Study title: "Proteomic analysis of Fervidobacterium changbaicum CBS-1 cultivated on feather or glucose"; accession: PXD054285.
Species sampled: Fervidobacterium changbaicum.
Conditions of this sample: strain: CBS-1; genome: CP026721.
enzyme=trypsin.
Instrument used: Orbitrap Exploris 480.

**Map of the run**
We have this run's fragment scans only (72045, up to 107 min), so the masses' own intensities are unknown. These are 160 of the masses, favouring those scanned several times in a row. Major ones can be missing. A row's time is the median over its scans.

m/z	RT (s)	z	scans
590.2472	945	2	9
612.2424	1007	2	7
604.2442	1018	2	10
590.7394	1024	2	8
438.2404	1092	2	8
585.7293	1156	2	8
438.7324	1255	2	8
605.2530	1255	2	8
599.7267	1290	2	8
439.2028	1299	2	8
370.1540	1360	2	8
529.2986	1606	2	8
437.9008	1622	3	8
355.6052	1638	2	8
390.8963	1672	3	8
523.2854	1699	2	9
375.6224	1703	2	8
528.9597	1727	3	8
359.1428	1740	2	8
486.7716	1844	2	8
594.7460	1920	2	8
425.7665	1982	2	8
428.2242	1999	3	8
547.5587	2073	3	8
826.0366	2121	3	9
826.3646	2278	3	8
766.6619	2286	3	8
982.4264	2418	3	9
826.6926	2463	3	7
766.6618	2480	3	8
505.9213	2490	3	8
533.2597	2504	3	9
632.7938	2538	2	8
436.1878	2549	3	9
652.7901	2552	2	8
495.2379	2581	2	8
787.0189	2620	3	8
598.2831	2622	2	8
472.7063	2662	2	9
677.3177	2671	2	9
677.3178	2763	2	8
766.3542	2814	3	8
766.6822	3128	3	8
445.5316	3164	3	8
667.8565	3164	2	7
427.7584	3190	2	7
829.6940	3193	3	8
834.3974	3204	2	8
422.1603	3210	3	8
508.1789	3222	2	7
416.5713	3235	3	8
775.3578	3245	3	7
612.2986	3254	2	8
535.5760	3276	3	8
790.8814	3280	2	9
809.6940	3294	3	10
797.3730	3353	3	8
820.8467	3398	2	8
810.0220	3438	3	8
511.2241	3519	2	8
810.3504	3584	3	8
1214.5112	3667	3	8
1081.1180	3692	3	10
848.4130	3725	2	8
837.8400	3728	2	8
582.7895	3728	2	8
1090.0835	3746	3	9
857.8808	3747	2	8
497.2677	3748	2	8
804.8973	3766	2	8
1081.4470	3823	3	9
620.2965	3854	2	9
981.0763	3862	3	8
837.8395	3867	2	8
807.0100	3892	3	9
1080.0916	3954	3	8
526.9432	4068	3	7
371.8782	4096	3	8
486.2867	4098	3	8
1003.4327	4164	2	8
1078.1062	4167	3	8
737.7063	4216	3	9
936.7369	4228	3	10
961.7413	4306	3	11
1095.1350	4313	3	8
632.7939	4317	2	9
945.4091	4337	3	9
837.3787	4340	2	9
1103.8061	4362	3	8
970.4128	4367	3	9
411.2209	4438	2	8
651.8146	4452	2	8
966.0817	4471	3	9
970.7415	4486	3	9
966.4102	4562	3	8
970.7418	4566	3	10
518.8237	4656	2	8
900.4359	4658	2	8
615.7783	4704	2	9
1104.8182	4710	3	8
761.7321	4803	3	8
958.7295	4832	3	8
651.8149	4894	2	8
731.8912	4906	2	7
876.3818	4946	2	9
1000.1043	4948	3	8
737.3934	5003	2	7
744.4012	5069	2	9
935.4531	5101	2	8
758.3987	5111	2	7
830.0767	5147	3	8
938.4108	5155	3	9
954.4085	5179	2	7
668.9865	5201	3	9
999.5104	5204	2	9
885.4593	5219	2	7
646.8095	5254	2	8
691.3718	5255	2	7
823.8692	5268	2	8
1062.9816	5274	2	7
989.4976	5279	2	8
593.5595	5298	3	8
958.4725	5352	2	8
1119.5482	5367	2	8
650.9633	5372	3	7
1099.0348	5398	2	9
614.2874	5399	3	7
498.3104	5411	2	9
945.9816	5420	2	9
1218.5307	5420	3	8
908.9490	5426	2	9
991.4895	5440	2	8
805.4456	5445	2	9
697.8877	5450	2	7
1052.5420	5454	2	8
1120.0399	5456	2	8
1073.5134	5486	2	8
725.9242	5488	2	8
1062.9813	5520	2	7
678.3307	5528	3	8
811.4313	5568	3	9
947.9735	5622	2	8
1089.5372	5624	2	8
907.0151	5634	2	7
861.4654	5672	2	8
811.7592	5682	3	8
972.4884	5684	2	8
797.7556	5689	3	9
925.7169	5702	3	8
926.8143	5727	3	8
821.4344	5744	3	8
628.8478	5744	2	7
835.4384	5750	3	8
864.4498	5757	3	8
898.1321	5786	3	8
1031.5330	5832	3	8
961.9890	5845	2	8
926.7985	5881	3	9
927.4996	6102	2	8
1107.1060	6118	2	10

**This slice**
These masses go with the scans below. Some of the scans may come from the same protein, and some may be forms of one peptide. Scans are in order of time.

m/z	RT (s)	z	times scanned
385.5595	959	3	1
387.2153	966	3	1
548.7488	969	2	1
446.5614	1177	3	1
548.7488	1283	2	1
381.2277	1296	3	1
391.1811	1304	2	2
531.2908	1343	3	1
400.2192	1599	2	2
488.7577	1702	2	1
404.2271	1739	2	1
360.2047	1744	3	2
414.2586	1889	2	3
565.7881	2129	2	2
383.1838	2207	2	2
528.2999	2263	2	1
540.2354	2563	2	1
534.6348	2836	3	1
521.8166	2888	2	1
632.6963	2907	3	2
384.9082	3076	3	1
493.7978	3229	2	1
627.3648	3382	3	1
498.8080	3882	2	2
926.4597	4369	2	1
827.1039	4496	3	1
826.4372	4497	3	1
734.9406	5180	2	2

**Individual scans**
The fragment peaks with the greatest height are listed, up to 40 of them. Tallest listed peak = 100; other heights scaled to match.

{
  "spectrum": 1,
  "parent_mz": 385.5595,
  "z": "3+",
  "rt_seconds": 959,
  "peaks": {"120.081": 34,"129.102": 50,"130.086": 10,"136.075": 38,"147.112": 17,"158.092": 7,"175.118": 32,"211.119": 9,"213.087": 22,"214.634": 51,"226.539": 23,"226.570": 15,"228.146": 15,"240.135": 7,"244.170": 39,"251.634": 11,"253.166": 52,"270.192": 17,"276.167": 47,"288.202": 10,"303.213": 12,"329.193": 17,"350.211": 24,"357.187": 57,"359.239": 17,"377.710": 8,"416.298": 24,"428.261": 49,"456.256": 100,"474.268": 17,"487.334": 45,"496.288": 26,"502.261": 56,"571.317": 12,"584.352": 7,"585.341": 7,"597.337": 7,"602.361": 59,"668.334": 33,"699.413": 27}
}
ID: AREVPDAIRK
Match confidence: 99%
From: Small ribosomal subunit protein uS5 (rpsE, A0ABX5QRI3)
Peak assignments:
129.102 → y1-H2O
130.086 → y1-NH3
147.112 → y1
211.119 → b2-NH3
213.087 → int PD
228.146 → b2
244.170 → y4²⁺
270.192 → int IR
303.213 → y2
329.193 → a3
350.211 → y6²⁺
357.187 → b3
416.298 → y3
428.261 → a4
456.256 → b4
487.334 → y4
584.352 → y5-H2O
602.361 → y5
668.334 → b6
699.413 → y6

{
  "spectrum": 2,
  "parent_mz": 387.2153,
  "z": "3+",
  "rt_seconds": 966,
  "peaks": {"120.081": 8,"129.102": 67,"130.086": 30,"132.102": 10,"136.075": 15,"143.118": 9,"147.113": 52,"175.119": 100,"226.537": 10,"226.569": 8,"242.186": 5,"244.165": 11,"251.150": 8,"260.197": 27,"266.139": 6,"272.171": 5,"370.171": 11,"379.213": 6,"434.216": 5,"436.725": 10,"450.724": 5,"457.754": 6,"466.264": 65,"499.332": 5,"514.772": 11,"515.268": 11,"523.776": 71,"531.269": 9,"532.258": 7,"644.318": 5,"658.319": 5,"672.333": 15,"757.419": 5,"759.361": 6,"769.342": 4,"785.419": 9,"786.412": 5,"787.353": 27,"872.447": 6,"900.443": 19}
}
ID: no confident match

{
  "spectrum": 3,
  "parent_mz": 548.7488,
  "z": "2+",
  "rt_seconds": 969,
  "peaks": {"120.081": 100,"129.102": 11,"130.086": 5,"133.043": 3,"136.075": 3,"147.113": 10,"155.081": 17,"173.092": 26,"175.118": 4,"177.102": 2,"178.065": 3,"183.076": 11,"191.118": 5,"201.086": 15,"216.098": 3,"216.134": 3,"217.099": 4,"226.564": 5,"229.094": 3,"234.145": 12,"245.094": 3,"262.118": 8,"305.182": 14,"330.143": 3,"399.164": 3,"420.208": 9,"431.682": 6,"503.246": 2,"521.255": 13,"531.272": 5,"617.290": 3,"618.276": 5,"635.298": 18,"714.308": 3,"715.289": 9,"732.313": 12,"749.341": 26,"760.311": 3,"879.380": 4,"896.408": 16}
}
ID: EAFNNTDASK
Match confidence: 99%
From: Sodium:proton antiporter (CBS1_03170, A0ABX5QR47)
Peak assignments:
120.081 → immonium F
129.102 → y1-H2O
130.086 → y1-NH3
147.113 → y1
173.092 → a2
183.076 → b2-H2O
201.086 → b2
216.098 → int NT
216.134 → y2-H2O
229.094 → int NN
234.145 → y2
262.118 → int FN
305.182 → y3
330.143 → b3-H2O
420.208 → y4
503.246 → y5-H2O
521.255 → y5
617.290 → y6-H2O
618.276 → y6-NH3
635.298 → y6
732.313 → y7-NH3
749.341 → y7
879.380 → y8-NH3
896.408 → y8

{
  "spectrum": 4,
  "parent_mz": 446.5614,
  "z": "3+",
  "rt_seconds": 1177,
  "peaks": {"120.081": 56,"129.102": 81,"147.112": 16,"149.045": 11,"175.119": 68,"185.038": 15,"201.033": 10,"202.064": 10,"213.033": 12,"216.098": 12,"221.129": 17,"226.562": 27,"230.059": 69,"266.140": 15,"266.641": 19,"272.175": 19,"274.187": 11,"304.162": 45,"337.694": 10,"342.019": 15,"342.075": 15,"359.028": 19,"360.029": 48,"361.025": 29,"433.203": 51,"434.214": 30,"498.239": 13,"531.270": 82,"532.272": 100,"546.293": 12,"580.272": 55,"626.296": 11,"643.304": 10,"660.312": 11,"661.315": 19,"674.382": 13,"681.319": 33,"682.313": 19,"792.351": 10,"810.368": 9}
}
ID: IKQSAETFEER
Match confidence: 99%
From: Small ribosomal subunit protein uS5 (rpsE, A0ABX5QRI3)
Peak assignments:
120.081 → immonium F
175.119 → y1
304.162 → y2
433.203 → y3
580.272 → y4
681.319 → y5
792.351 → y6-H2O
810.368 → y6

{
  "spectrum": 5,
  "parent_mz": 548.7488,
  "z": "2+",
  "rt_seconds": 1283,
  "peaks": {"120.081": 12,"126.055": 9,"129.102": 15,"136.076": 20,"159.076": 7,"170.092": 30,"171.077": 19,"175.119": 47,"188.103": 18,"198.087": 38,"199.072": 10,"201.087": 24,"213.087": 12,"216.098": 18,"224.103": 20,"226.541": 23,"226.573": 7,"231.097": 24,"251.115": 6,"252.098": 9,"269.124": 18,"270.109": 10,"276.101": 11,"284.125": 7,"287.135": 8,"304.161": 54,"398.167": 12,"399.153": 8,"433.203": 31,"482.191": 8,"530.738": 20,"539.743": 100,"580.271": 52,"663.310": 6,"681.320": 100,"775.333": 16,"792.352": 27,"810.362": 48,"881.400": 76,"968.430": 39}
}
Compared with scan 4, this peptide measures about 241.18 Da lighter. Shared peaks include scan 4's y1, y2, y3, y4, y5 and y6.
ID: QSAETFEER
Match confidence: 99%
From: Small ribosomal subunit protein uS5 (rpsE, A0ABX5QRI3)
Peak assignments:
120.081 → immonium F
159.076 → int SA
175.119 → y1
188.103 → a2
198.087 → b2-H2O
199.072 → b2-NH3
201.087 → int AE
213.087 → int ET-H2O
216.098 → b2
231.097 → int ET
269.124 → b3-H2O
270.109 → b3-NH3
287.135 → b3
304.161 → y2
398.167 → b4-H2O
399.153 → b4-NH3
433.203 → y3
539.743 → precursor-H2O²⁺
580.271 → y4
663.310 → y5-H2O
681.320 → y5
792.352 → y6-H2O
810.362 → y6
881.400 → y7
968.430 → y8

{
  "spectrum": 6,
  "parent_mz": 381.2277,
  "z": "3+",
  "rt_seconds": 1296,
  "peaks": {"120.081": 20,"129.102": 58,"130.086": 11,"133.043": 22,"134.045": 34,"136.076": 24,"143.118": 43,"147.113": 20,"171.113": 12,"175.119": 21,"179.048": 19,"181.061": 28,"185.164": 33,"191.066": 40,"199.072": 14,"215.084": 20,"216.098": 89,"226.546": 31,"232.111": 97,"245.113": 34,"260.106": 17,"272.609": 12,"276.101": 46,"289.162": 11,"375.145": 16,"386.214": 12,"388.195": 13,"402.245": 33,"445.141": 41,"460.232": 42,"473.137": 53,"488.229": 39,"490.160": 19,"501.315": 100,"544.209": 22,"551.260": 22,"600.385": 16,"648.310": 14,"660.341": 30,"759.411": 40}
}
ID: VLAVVGNREGK
Match confidence: 90%
From: Small ribosomal subunit protein uS5 (rpsE, A0ABX5QRI3)
Peak assignments:
129.102 → y1-H2O
130.086 → y1-NH3
147.113 → y1
185.164 → a2
660.341 → y6
759.411 → y7

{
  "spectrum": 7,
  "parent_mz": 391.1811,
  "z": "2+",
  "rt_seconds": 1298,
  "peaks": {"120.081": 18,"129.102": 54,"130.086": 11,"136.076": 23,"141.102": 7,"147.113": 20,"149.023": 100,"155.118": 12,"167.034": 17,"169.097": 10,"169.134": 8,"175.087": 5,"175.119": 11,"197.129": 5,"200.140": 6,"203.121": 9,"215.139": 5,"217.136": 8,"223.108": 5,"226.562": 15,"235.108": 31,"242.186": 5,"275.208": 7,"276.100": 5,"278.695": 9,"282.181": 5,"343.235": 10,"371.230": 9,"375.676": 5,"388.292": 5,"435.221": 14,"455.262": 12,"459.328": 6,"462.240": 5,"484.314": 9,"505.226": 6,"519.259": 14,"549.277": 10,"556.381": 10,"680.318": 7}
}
ID: DFGPM[+15.9949]AK
Match confidence: 98%
From: Sodium:proton antiporter (CBS1_03170, A0ABX5QR47)
Peak assignments:
120.081 → immonium F
129.102 → y1-H2O
130.086 → y1-NH3
147.113 → y1
200.140 → y2-H2O
223.108 → y4-NH3²⁺
235.108 → a2
455.262 → y5-CH4SO
462.240 → y4
519.259 → y5
Probable co-eluting peptide: KEILEPALKK/3 at m/z 390.25, with y2 275.208, b3 371.230, y3 388.292, y4 459.328, b4 484.314, y5 556.381

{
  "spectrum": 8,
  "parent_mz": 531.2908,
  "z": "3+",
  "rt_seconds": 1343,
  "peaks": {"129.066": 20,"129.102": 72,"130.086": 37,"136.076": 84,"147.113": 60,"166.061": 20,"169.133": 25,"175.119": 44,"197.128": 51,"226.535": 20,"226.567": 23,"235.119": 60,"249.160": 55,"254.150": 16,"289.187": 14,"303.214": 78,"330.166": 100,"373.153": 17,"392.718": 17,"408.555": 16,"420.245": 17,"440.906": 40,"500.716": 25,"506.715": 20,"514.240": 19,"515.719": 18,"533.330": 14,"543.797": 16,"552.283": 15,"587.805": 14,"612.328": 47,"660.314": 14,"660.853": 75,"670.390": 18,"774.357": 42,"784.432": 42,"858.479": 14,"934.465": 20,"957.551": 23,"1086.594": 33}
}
ID: GTIPHEVIGRQDAAK
Match confidence: 99%
From: Small ribosomal subunit protein uS5 (rpsE, A0ABX5QRI3)
Peak assignments:
129.102 → y1-H2O
130.086 → y1-NH3
147.113 → y1
254.150 → b3-H2O
289.187 → y3
440.906 → y12³⁺
543.797 → y10²⁺
612.328 → y11²⁺
660.853 → y12²⁺
858.479 → y8
957.551 → y9
1086.594 → y10

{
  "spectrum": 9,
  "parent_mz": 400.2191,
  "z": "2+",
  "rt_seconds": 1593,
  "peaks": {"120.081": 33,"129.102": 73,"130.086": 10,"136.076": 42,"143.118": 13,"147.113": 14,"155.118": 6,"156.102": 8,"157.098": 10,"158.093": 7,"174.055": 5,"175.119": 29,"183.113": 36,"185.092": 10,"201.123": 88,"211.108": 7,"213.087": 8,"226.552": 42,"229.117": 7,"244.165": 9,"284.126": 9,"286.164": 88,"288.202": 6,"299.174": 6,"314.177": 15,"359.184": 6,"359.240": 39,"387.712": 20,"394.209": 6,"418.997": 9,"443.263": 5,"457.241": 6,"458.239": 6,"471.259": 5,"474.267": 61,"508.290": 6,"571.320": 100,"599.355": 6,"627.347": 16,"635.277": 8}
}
ID: EVPDAIR
Match confidence: 90%
From: Small ribosomal subunit protein uS5 (rpsE, A0ABX5QRI3)
Peak assignments:
158.093 → y1-NH3
175.119 → y1
185.092 → int PD-CO
201.123 → a2
211.108 → b2-H2O
213.087 → int PD
229.117 → b2
284.126 → int PDA
286.164 → y5²⁺
288.202 → y2
359.240 → y3
457.241 → y4-NH3
474.267 → y4
571.320 → y5

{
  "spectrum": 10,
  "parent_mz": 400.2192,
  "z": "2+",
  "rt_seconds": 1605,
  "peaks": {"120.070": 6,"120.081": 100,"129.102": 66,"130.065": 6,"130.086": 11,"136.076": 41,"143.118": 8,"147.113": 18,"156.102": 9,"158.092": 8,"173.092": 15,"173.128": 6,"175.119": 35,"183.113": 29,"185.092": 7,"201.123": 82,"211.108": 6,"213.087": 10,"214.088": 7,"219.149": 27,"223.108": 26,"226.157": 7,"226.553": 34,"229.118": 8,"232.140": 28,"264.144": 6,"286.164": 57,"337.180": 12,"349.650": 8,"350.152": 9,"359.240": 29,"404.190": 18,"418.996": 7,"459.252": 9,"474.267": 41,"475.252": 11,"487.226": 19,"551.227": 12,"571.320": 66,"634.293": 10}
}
Same precursor as scan 9 and at about the same time. The peaks in common include scan 9's b2, y1, y3, y4, y5 and y5²⁺.
ID: EVPDAIR
Match confidence: 65%
From: Small ribosomal subunit protein uS5 (rpsE, A0ABX5QRI3), if the peptide is right
Peak assignments:
158.092 → y1-NH3
175.119 → y1
201.123 → a2
211.108 → b2-H2O
229.118 → b2
286.164 → y5²⁺
359.240 → y3
474.267 → y4
571.320 → y5

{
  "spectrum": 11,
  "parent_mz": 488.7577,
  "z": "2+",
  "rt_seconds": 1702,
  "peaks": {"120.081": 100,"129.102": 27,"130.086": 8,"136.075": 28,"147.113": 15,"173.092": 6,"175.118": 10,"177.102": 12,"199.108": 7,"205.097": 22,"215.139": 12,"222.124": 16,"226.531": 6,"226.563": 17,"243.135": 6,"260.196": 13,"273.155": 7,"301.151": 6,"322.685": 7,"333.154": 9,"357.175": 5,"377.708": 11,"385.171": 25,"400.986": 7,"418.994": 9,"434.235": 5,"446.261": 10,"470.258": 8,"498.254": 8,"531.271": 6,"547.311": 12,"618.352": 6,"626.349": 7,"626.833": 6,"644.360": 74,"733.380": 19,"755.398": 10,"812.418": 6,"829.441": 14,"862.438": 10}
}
ID: FGQPTGEIK
Match confidence: 99%
From: Sodium:proton antiporter (CBS1_03170, A0ABX5QR47)
Peak assignments:
120.081 → immonium F
129.102 → y1-H2O
130.086 → y1-NH3
147.113 → y1
177.102 → a2
199.108 → int PT
205.097 → b2
215.139 → int EI-CO
243.135 → int EI
260.196 → y2
322.685 → y6²⁺
333.154 → b3
377.708 → y7-H2O²⁺
385.171 → int PTGE
446.261 → y4
498.254 → int PTGEI
547.311 → y5
626.349 → y6-H2O
644.360 → y6
755.398 → y7-NH3
812.418 → y8-NH3
829.441 → y8

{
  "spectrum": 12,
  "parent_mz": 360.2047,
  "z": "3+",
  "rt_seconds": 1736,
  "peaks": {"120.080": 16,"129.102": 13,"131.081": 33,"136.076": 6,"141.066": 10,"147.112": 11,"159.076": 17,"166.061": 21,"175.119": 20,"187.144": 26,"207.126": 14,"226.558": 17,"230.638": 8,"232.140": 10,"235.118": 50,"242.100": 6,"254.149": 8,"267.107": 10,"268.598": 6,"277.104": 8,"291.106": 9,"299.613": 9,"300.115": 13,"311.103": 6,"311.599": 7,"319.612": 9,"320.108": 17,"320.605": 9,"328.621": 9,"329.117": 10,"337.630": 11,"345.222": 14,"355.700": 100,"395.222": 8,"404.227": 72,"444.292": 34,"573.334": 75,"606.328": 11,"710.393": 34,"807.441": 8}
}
Against scan 8, this peptide measures about 513.26 Da lighter. Moved by the same mass, divided by the ion's charge: that scan's y8 to 345.222 (y3 here), y9 to 444.292 (y4 here), y10 to 573.334 (y5 here), y11²⁺ to 355.700 (y6²⁺ here), y12²⁺ to 404.227 (y7²⁺ here).
ID: GTIPHEVIGR
Match confidence: 99%
From: Small ribosomal subunit protein uS5 (rpsE, A0ABX5QRI3)
Peak assignments:
131.081 → a2
141.066 → b2-H2O
159.076 → b2
175.119 → y1
232.140 → y2
235.118 → int PH
254.149 → b3-H2O
267.107 → int HE
345.222 → y3
355.700 → y6²⁺
395.222 → y7-H2O²⁺
404.227 → y7²⁺
444.292 → y4
573.334 → y5
710.393 → y6
807.441 → y7

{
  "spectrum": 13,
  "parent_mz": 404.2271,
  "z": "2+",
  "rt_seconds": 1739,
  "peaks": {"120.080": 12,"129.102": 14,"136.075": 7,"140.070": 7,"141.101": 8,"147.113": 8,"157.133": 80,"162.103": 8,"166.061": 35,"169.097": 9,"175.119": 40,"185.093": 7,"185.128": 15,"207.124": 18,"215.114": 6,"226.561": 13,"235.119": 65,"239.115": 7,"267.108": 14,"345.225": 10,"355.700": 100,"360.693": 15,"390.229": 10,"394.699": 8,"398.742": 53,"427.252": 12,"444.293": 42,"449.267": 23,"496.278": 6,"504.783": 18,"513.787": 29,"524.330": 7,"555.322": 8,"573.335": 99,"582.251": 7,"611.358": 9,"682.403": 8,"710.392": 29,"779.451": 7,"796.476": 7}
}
Compared with scan 12, the neutral mass is about 271.15 Da lighter. Shared peaks include scan 12's y1, y3, y4, y5, y6 and y6²⁺.
ID: PHEVIGR
Match confidence: 99%
From: Small ribosomal subunit protein uS5 (rpsE, A0ABX5QRI3)
Peak assignments:
175.119 → y1
207.124 → a2
215.114 → y2-NH3
235.119 → b2
239.115 → int HE-CO
267.108 → int HE
345.225 → y3
355.700 → y6²⁺
444.293 → y4
555.322 → y5-H2O
573.335 → y5
710.392 → y6

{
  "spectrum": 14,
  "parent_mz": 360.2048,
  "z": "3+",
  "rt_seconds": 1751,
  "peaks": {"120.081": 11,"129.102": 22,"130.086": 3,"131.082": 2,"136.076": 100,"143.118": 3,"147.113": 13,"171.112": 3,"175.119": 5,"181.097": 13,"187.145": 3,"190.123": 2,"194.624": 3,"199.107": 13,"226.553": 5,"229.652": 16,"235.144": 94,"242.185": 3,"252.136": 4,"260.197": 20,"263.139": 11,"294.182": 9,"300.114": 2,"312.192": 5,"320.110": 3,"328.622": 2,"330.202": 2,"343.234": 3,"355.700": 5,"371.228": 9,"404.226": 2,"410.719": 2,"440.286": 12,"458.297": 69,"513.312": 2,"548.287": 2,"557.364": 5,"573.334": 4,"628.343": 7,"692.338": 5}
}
The same precursor as scan 12 and at about the same time. Shared peaks include scan 12's y1, y5, y6²⁺ and y7²⁺.
ID: GTIPHEVIGR
Match confidence: 80%
From: Small ribosomal subunit protein uS5 (rpsE, A0ABX5QRI3), if the peptide is right
Peak assignments:
131.082 → a2
175.119 → y1
355.700 → y6²⁺
404.226 → y7²⁺
573.334 → y5

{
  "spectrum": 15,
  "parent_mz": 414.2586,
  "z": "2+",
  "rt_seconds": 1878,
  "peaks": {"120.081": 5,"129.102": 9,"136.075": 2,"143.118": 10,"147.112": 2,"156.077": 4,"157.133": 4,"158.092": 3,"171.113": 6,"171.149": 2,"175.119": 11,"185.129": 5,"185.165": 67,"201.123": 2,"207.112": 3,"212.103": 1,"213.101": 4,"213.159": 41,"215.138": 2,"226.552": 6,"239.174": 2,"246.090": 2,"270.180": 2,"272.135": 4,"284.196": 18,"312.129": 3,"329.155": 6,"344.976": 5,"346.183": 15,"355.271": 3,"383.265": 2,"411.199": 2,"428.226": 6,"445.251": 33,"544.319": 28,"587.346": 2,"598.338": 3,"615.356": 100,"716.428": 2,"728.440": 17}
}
ID: VLAVVGNR
Match confidence: 99%
From: Small ribosomal subunit protein uS5 (rpsE, A0ABX5QRI3)
Peak assignments:
143.118 → int AV-CO
157.133 → int LA-CO
158.092 → y1-NH3
171.113 → int AV
175.119 → y1
185.129 → int LA
185.165 → a2
213.159 → b2
270.180 → int AVV
272.135 → y2-NH3
284.196 → b3
329.155 → y3-NH3
346.183 → y3
355.271 → a4
383.265 → b4
428.226 → y4-NH3
445.251 → y4
544.319 → y5
615.356 → y6
728.440 → y7

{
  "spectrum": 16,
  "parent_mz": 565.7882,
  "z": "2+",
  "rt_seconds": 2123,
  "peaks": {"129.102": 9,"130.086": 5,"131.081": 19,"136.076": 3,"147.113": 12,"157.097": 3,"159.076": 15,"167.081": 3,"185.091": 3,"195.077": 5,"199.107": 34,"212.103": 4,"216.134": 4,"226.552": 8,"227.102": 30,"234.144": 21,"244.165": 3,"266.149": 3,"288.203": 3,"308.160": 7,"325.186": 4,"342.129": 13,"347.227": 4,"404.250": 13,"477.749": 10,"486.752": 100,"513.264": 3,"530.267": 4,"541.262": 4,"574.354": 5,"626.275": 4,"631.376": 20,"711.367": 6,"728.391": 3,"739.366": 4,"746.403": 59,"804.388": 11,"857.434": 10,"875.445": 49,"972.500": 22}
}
ID: ASPEDGGLGLSK
Match confidence: 99%
From: Sodium:proton antiporter (CBS1_03170, A0ABX5QR47)
Peak assignments:
129.102 → y1-H2O
130.086 → y1-NH3
131.081 → a2
147.113 → y1
157.097 → int SP-CO
159.076 → b2
167.081 → int SP-H2O
185.091 → int SP
199.107 → int PE-CO
216.134 → y2-H2O
227.102 → int PE
234.144 → y2
342.129 → int PED
347.227 → y3
404.250 → y4
477.749 → y10-H2O²⁺
486.752 → y10²⁺
530.267 → y11²⁺
574.354 → y6
631.376 → y7
728.391 → y8-H2O
746.403 → y8
857.434 → y9-H2O
875.445 → y9
972.500 → y10

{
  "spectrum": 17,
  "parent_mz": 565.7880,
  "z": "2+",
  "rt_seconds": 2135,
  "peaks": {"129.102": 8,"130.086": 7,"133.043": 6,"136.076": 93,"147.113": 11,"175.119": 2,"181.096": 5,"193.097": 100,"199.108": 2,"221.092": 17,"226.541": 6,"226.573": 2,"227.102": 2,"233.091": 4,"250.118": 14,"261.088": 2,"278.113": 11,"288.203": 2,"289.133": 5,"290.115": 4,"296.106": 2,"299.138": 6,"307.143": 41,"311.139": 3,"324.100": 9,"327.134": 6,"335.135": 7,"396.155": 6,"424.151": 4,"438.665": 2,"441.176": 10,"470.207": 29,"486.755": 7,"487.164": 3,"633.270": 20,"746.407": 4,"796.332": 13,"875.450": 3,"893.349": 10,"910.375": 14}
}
Same precursor as scan 16 and at about the same time. Recurring here: scan 16's y1, y8, y9 and y10²⁺.
ID: ASPEDGGLGLSK
Match confidence: 90%
From: Sodium:proton antiporter (CBS1_03170, A0ABX5QR47)
Peak assignments:
129.102 → y1-H2O
130.086 → y1-NH3
147.113 → y1
486.755 → y10²⁺
746.407 → y8
875.450 → y9

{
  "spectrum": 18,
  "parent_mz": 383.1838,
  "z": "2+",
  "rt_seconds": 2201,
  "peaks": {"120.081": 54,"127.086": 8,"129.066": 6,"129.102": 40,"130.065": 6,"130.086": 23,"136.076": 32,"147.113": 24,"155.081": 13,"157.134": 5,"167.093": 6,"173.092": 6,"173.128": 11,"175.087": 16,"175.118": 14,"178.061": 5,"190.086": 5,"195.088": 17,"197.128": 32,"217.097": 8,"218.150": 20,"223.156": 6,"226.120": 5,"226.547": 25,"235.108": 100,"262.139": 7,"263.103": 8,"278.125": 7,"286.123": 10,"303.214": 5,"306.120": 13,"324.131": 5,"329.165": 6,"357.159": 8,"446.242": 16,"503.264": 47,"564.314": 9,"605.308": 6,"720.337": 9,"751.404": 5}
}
Relative to scan 7, the neutral mass is about 15.99 Da lighter. The peaks in common include scan 7's y1. Moved by the same mass: scan 7's y4 to 446.242, y5 to 503.264.
ID: DFGPMAK
Match confidence: 95%
From: Sodium:proton antiporter (CBS1_03170, A0ABX5QR47)
Peak assignments:
120.081 → immonium F
127.086 → int GP-CO
129.102 → y1-H2O
130.086 → y1-NH3
147.113 → y1
155.081 → int GP
218.150 → y2
235.108 → a2
263.103 → b2
286.123 → int GPM
357.159 → int GPMA
446.242 → y4
503.264 → y5

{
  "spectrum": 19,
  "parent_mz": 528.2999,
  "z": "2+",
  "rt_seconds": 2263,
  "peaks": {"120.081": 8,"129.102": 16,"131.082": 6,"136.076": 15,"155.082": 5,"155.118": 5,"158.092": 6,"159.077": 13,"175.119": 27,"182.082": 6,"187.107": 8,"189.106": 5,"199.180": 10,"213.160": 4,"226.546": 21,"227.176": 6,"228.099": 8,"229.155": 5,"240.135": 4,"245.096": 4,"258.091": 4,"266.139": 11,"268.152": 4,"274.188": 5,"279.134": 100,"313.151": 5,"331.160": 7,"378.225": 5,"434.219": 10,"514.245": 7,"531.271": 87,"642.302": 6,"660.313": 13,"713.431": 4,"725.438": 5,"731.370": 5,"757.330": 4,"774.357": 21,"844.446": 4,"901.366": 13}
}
ID: ILMKPAAPGTG
Match confidence: 60%
From: Small ribosomal subunit protein uS5 (rpsE, A0ABX5QRI3), if the peptide is right
Peak assignments:
159.077 → y2-H2O
199.180 → a2
227.176 → b2
313.151 → y4-H2O
331.160 → y4
725.438 → b7

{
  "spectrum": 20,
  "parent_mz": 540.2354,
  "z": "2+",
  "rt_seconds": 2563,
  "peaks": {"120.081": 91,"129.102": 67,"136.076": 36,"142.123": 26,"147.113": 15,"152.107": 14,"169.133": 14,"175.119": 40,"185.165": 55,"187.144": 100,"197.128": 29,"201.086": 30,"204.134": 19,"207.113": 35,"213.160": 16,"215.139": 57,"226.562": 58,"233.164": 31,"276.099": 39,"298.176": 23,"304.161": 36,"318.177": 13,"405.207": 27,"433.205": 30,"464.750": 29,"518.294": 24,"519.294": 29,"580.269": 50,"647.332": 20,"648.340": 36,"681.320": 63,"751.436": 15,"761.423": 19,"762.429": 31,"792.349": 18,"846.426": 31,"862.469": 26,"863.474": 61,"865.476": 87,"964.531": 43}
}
Against scan 5, this peptide measures about 17.03 Da lighter. Recurring here: scan 5's y1, y2, y3, y4 and y5.
ID: [-17.0265]-QSAETFEER
Match confidence: 99%
From: Small ribosomal subunit protein uS5 (rpsE, A0ABX5QRI3)
Peak assignments:
120.081 → immonium F
175.119 → y1
304.161 → y2
433.205 → y3
580.269 → y4
681.320 → y5
792.349 → y6-H2O

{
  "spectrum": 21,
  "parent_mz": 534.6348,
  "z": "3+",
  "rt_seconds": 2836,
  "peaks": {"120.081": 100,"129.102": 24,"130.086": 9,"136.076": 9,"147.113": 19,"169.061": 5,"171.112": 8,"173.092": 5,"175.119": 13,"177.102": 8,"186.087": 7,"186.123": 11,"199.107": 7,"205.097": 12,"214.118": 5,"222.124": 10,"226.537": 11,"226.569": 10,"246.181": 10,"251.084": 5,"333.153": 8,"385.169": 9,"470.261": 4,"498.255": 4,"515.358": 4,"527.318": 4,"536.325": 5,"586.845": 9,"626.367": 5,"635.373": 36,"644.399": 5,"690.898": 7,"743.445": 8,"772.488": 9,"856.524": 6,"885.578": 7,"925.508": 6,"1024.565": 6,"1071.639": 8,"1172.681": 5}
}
Compared with scan 11, the neutral mass is about 625.38 Da heavier. Recurring here: scan 11's b2, b3 and y1. Moved by the same mass, divided by the ion's charge: that scan's y2 to 885.578 (y8 here), y4 to 1071.639 (y10 here), y5 to 1172.681 (y11 here), y6²⁺ to 635.373 (y12²⁺ here).
ID: FGQPTGEIKEGIVVK
Match confidence: 99%
From: Sodium:proton antiporter (CBS1_03170, A0ABX5QR47)
Peak assignments:
120.081 → immonium F
129.102 → y1-H2O
130.086 → y1-NH3
147.113 → y1
171.112 → int GI
177.102 → a2
186.087 → int GQ
199.107 → int PT
205.097 → b2
246.181 → y2
333.153 → b3
385.169 → int PTGE
498.255 → int PTGEI
515.358 → y5
527.318 → y10-H2O²⁺
536.325 → y10²⁺
586.845 → y11²⁺
626.367 → y12-H2O²⁺
635.373 → y12²⁺
644.399 → y6
690.898 → y13-NH3²⁺
772.488 → y7
885.578 → y8
1071.639 → y10
1172.681 → y11

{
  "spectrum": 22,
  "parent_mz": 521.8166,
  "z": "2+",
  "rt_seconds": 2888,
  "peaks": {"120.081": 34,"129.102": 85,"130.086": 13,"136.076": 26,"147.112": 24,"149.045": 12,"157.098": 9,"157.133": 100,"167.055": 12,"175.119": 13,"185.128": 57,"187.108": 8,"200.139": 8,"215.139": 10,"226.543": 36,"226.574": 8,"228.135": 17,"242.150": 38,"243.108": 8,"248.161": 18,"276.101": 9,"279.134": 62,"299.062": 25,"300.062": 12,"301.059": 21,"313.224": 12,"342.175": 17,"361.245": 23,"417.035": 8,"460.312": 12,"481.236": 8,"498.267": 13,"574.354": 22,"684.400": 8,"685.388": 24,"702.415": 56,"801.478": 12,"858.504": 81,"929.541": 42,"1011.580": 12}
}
ID: LAGVQNVLTK
Match confidence: 99%
From: Small ribosomal subunit protein uS5 (rpsE, A0ABX5QRI3)
Peak assignments:
129.102 → y1-H2O
130.086 → y1-NH3
147.112 → y1
157.098 → int GV
157.133 → a2
185.128 → b2
200.139 → int VQ-CO
215.139 → int LT
228.135 → int VQ
242.150 → b3
243.108 → int QN
248.161 → y2
342.175 → int VQN
361.245 → y3
460.312 → y4
574.354 → y5
684.400 → y6-H2O
685.388 → y6-NH3
702.415 → y6
801.478 → y7
858.504 → y8
929.541 → y9

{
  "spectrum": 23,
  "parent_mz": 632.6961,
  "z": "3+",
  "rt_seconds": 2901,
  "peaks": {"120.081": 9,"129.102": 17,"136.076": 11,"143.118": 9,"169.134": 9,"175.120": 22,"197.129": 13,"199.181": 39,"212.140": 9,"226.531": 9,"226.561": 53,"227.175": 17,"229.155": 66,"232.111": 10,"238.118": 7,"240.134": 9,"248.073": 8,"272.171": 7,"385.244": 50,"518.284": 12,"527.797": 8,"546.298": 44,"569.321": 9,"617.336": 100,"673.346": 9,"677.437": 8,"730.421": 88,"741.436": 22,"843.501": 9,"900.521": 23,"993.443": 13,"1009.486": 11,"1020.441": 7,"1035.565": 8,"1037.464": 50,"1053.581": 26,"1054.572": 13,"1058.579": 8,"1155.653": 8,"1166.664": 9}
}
ID: ILM[+15.9949]KPAAPGTGIIANGTVR
Match confidence: 99%
From: Small ribosomal subunit protein uS5 (rpsE, A0ABX5QRI3)
Peak assignments:
175.120 → y1
199.181 → a2
227.175 → b2
240.134 → int PAA
385.244 → int TGII
518.284 → b11-H2O²⁺
546.298 → y5
569.321 → y12-H2O²⁺
617.336 → y6
677.437 → b7-CH4SO
730.421 → y7
741.436 → b7
843.501 → y8
900.521 → y9
1035.565 → b11-H2O
1053.581 → b11
1058.579 → y11
1155.653 → y12
1166.664 → b12

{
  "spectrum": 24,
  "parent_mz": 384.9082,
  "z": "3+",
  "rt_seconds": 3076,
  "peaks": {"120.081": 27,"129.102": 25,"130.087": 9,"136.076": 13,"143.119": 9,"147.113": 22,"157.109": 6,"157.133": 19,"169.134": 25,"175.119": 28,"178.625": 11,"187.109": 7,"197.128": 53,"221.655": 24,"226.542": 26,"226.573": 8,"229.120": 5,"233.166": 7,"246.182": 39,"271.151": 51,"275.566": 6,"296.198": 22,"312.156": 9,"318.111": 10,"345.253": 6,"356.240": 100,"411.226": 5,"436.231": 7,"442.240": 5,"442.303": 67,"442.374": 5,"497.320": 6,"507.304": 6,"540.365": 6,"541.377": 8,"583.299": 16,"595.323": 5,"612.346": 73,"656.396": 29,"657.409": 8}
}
ID: RNIIDVPVVK
Match confidence: 99%
From: Small ribosomal subunit protein uS5 (rpsE, A0ABX5QRI3)
Peak assignments:
129.102 → y1-H2O
130.087 → y1-NH3
147.113 → y1
169.134 → int VP-CO
197.128 → int VP
221.655 → y4²⁺
229.120 → int ID
246.182 → y2
271.151 → b2
296.198 → int VPV
312.156 → int DVP
345.253 → y3
356.240 → a3
411.226 → int DVPV
442.303 → y4
497.320 → b4
595.323 → b5-NH3
612.346 → b5
656.396 → y6

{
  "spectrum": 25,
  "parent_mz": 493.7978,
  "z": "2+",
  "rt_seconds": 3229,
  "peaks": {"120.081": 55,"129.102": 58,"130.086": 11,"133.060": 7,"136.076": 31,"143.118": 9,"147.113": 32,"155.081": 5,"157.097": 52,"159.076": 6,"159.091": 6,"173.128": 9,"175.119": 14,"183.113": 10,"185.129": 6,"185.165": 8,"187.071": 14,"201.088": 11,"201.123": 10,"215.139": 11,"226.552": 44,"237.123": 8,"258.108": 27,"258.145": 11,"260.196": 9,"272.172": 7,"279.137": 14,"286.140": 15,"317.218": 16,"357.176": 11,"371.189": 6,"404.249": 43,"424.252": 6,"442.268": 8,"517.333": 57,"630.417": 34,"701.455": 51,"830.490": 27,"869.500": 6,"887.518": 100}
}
ID: VGEAIISGIK
Match confidence: 99%
From: Sodium:proton antiporter (CBS1_03170, A0ABX5QR47)
Peak assignments:
129.102 → a2
130.086 → y1-NH3
147.113 → y1
157.097 → b2
159.076 → int GE-CO
173.128 → int IS-CO
183.113 → int IS-H2O
185.129 → int AI
187.071 → int GE
201.088 → int EA
201.123 → int IS
258.108 → int GEA
258.145 → a3
260.196 → y2
286.140 → b3
317.218 → y3
357.176 → b4
371.189 → int GEAI
404.249 → y4
517.333 → y5
630.417 → y6
701.455 → y7
830.490 → y8
869.500 → y9-H2O
887.518 → y9

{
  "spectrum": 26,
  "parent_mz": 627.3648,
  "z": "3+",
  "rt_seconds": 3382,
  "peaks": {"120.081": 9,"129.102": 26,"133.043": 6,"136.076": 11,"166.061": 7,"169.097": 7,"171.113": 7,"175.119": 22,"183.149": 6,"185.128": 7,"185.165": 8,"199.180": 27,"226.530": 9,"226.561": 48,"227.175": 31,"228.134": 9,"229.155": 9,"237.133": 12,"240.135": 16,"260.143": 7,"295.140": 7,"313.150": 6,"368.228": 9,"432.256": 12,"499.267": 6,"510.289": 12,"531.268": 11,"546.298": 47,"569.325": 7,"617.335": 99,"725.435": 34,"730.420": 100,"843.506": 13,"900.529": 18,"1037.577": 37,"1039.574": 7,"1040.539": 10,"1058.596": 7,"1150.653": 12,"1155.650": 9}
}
Compared with scan 23, this peptide measures about 15.99 Da lighter. The peaks in common include that scan's y1, y5, y6, y7, y8, y9, y11 and y12. Moved by the same mass: scan 23's b7 to 725.435, b11 to 1037.577.
ID: ILMKPAAPGTGIIANGTVR
Match confidence: 99%
From: Small ribosomal subunit protein uS5 (rpsE, A0ABX5QRI3)
Peak assignments:
169.097 → int PA
171.113 → int GI
175.119 → y1
185.128 → int IA
199.180 → a2
227.175 → b2
240.135 → int PAA
260.143 → int MK
313.150 → int PGTG
368.228 → int KPAA
432.256 → y4
510.289 → b11-H2O²⁺
546.298 → y5
569.325 → y12-H2O²⁺
617.335 → y6
725.435 → b7
730.420 → y7
843.506 → y8
900.529 → y9
1037.577 → b11
1058.596 → y11
1155.650 → y12

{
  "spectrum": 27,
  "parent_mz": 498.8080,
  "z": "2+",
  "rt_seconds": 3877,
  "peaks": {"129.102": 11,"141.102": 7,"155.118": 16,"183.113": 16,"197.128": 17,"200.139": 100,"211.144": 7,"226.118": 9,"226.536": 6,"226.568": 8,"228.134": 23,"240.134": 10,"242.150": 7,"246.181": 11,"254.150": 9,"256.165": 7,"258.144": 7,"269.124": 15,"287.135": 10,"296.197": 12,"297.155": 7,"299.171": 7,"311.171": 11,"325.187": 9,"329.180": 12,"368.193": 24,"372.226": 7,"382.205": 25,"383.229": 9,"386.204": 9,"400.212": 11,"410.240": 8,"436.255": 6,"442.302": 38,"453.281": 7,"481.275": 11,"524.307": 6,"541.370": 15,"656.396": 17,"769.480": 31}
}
Against scan 24, this peptide measures about 156.10 Da lighter. Recurring here: scan 24's y2, y4 and y6.
ID: NIIDVPVVK
Match confidence: 99%
From: Small ribosomal subunit protein uS5 (rpsE, A0ABX5QRI3)
Peak assignments:
129.102 → y1-H2O
197.128 → int VP
200.139 → a2
228.134 → b2
246.181 → y2
296.197 → int VPV
442.302 → y4
541.370 → y5
656.396 → y6
769.480 → y7

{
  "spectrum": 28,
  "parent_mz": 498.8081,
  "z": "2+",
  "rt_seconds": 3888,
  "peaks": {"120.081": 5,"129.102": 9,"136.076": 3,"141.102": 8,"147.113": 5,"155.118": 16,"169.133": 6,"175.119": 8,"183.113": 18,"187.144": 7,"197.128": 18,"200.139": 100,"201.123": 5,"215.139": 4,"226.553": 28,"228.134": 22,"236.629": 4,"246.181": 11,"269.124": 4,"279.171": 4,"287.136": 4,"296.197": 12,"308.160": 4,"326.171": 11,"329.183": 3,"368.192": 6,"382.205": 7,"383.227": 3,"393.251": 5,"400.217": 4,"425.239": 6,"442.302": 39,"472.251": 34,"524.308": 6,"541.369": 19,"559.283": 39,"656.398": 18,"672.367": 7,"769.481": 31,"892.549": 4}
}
The same precursor as scan 27 and at about the same time. The peaks in common include scan 27's b2, y2, y4, y5, y6 and y7.
ID: NIIDVPVVK
Match confidence: 99%
From: Small ribosomal subunit protein uS5 (rpsE, A0ABX5QRI3)
Peak assignments:
129.102 → y1-H2O
147.113 → y1
169.133 → int VP-CO
197.128 → int VP
200.139 → a2
228.134 → b2
246.181 → y2
296.197 → int VPV
425.239 → int IDVP
442.302 → y4
541.369 → y5
656.398 → y6
769.481 → y7

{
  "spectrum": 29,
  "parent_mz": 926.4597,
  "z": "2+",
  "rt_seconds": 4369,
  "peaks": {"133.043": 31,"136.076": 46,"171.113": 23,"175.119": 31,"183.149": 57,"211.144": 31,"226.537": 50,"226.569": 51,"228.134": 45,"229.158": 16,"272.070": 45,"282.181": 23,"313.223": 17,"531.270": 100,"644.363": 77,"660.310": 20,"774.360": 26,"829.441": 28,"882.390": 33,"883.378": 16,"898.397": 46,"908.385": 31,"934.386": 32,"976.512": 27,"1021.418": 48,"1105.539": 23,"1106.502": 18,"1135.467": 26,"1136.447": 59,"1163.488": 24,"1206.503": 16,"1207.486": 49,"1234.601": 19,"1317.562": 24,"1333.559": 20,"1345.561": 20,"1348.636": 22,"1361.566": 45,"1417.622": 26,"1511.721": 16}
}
ID: GLGLYNEEFGQPTGEIK
Match confidence: 99%
From: Sodium:proton antiporter (CBS1_03170, A0ABX5QR47)
Peak assignments:
136.076 → immonium Y
171.113 → b2
228.134 → b3
644.363 → y6
829.441 → y8
976.512 → y9
1105.539 → y10
1234.601 → y11
1348.636 → y12
1511.721 → y13

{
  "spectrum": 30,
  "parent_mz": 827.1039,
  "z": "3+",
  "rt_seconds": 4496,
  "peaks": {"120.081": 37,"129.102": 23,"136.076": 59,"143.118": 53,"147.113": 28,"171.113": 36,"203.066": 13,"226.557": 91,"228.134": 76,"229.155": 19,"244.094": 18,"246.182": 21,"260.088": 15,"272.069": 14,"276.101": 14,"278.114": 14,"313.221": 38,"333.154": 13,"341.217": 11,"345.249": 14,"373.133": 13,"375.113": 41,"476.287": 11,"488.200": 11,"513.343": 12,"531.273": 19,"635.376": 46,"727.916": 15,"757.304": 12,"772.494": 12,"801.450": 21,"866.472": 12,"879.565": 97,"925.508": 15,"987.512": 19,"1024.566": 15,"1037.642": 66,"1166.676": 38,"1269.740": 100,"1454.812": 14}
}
ID: GLGLYNEEFGQPTGEIKEGIVVK picked at isotope +2
Match confidence: 99%
From: Sodium:proton antiporter (CBS1_03170, A0ABX5QR47)
Peak assignments:
120.081 → immonium F
129.102 → y1-H2O
136.076 → immonium Y
143.118 → a2
147.113 → y1
171.113 → b2
228.134 → b3
229.155 → y2-NH3
244.094 → int NE
246.182 → y2
278.114 → int YN
313.221 → a4
333.154 → int FGQ
341.217 → b4
345.249 → y3
373.133 → int NEE
635.376 → y12²⁺
727.916 → y14²⁺
772.494 → y7
801.450 → y15²⁺
987.512 → y18²⁺
1269.740 → y12
1454.812 → y14

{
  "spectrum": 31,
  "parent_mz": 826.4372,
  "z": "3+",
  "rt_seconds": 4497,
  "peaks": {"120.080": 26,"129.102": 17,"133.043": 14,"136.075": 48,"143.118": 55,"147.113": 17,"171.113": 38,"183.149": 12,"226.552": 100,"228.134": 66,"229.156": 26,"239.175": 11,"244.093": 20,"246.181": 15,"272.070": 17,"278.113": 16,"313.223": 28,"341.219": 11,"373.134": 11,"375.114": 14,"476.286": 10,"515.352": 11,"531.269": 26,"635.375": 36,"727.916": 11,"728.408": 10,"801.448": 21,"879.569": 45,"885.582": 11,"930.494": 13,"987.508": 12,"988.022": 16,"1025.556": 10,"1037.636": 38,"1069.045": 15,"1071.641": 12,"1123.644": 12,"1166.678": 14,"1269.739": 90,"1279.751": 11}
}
Against scan 29, the neutral mass is about 625.38 Da heavier. Shared peaks include that scan's b2 and b3. Moved by the same mass: scan 29's y6 to 1269.739 (y12 here).
ID: GLGLYNEEFGQPTGEIKEGIVVK
Match confidence: 99%
From: Sodium:proton antiporter (CBS1_03170, A0ABX5QR47)
Peak assignments:
120.080 → immonium F
129.102 → y1-H2O
136.075 → immonium Y
143.118 → a2
147.113 → y1
171.113 → b2
228.134 → b3
229.156 → y2-NH3
244.093 → int NE
246.181 → y2
278.113 → int YN
313.223 → a4
341.219 → b4
373.134 → int NEE
515.352 → y5
635.375 → y12²⁺
727.916 → y14²⁺
801.448 → y15²⁺
885.582 → y8
930.494 → y17²⁺
987.508 → y18²⁺
1069.045 → y19²⁺
1071.641 → y10
1269.739 → y12

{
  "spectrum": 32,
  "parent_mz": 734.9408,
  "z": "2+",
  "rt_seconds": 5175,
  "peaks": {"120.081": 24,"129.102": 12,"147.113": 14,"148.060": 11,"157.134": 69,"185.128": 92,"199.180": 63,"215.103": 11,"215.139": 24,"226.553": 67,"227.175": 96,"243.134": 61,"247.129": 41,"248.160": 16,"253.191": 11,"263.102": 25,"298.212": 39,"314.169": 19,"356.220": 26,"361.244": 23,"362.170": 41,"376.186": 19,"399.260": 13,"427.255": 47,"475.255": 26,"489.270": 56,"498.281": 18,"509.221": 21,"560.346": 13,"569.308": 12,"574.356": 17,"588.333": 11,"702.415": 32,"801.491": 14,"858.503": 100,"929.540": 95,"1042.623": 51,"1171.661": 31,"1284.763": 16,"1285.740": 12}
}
Relative to scan 22, the neutral mass is about 426.25 Da heavier. Shared peaks include that scan's y1, y2, y3, y5, y6, y8 and y9.
ID: AILELAGVQNVLTK
Match confidence: 99%
From: Small ribosomal subunit protein uS5 (rpsE, A0ABX5QRI3)
Peak assignments:
129.102 → y1-H2O
147.113 → y1
157.134 → a2
185.128 → b2
199.180 → int IL-CO
215.139 → int LT
227.175 → int IL
243.134 → int LE
248.160 → y2
298.212 → b3
314.169 → int ELA
356.220 → int ILE
361.244 → y3
399.260 → a4
427.255 → b4
574.356 → y5
702.415 → y6
858.503 → y8
929.540 → y9
1042.623 → y10
1171.661 → y11

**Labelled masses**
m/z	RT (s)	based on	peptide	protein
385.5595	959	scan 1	AREVPDAIRK	rpsE
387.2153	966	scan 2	unknown	-
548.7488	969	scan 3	EAFNNTDASK	Sodium:proton antiporter (A0ABX5QR47)
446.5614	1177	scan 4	IKQSAETFEER	rpsE
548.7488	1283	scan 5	QSAETFEER	rpsE
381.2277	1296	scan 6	VLAVVGNREGK	rpsE
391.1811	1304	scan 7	DFGPM[+15.9949]AK	Sodium:proton antiporter (A0ABX5QR47)
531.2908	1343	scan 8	GTIPHEVIGRQDAAK	rpsE
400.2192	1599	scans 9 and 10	EVPDAIR	rpsE
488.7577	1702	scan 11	FGQPTGEIK	Sodium:proton antiporter (A0ABX5QR47)
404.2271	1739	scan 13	PHEVIGR	rpsE
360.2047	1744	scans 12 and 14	GTIPHEVIGR	rpsE
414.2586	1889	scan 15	VLAVVGNR	rpsE
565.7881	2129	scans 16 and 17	ASPEDGGLGLSK	Sodium:proton antiporter (A0ABX5QR47)
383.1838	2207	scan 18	DFGPMAK	Sodium:proton antiporter (A0ABX5QR47)
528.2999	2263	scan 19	ILMKPAAPGTG (uncertain)	rpsE, if the peptide is right
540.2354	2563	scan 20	[-17.0265]-QSAETFEER	rpsE
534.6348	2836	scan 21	FGQPTGEIKEGIVVK	Sodium:proton antiporter (A0ABX5QR47)
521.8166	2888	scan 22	LAGVQNVLTK	rpsE
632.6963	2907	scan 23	ILM[+15.9949]KPAAPGTGIIANGTVR	rpsE
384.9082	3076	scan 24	RNIIDVPVVK	rpsE
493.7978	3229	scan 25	VGEAIISGIK	Sodium:proton antiporter (A0ABX5QR47)
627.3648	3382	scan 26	ILMKPAAPGTGIIANGTVR	rpsE
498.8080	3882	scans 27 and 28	NIIDVPVVK	rpsE
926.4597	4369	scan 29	GLGLYNEEFGQPTGEIK	Sodium:proton antiporter (A0ABX5QR47)
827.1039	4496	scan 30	GLGLYNEEFGQPTGEIKEGIVVK picked at isotope +2	Sodium:proton antiporter (A0ABX5QR47)
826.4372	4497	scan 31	GLGLYNEEFGQPTGEIKEGIVVK	Sodium:proton antiporter (A0ABX5QR47)
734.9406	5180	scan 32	AILELAGVQNVLTK	rpsE

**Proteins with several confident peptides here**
- Scans 1, 4, 5, 6, 8, 9, 12, 13, 15, 20, 22, 23, 24, 26, 27, 28 and 32: 14 peptides of Small ribosomal subunit protein uS5 (rpsE, A0ABX5QRI3). These scans cover residues 8-18, 39-49, 57-66 and 73-130 of its 176 residues. Scans 10, 14 and 19 may belong here too.
- Scans 3, 7, 11, 16, 17, 18, 21, 25, 29, 30 and 31: 8 peptides of Sodium:proton antiporter (CBS1_03170, A0ABX5QR47). These scans cover residues 215-221, 229-251, 302-311, 339-348 and 369-380 of its 538 residues.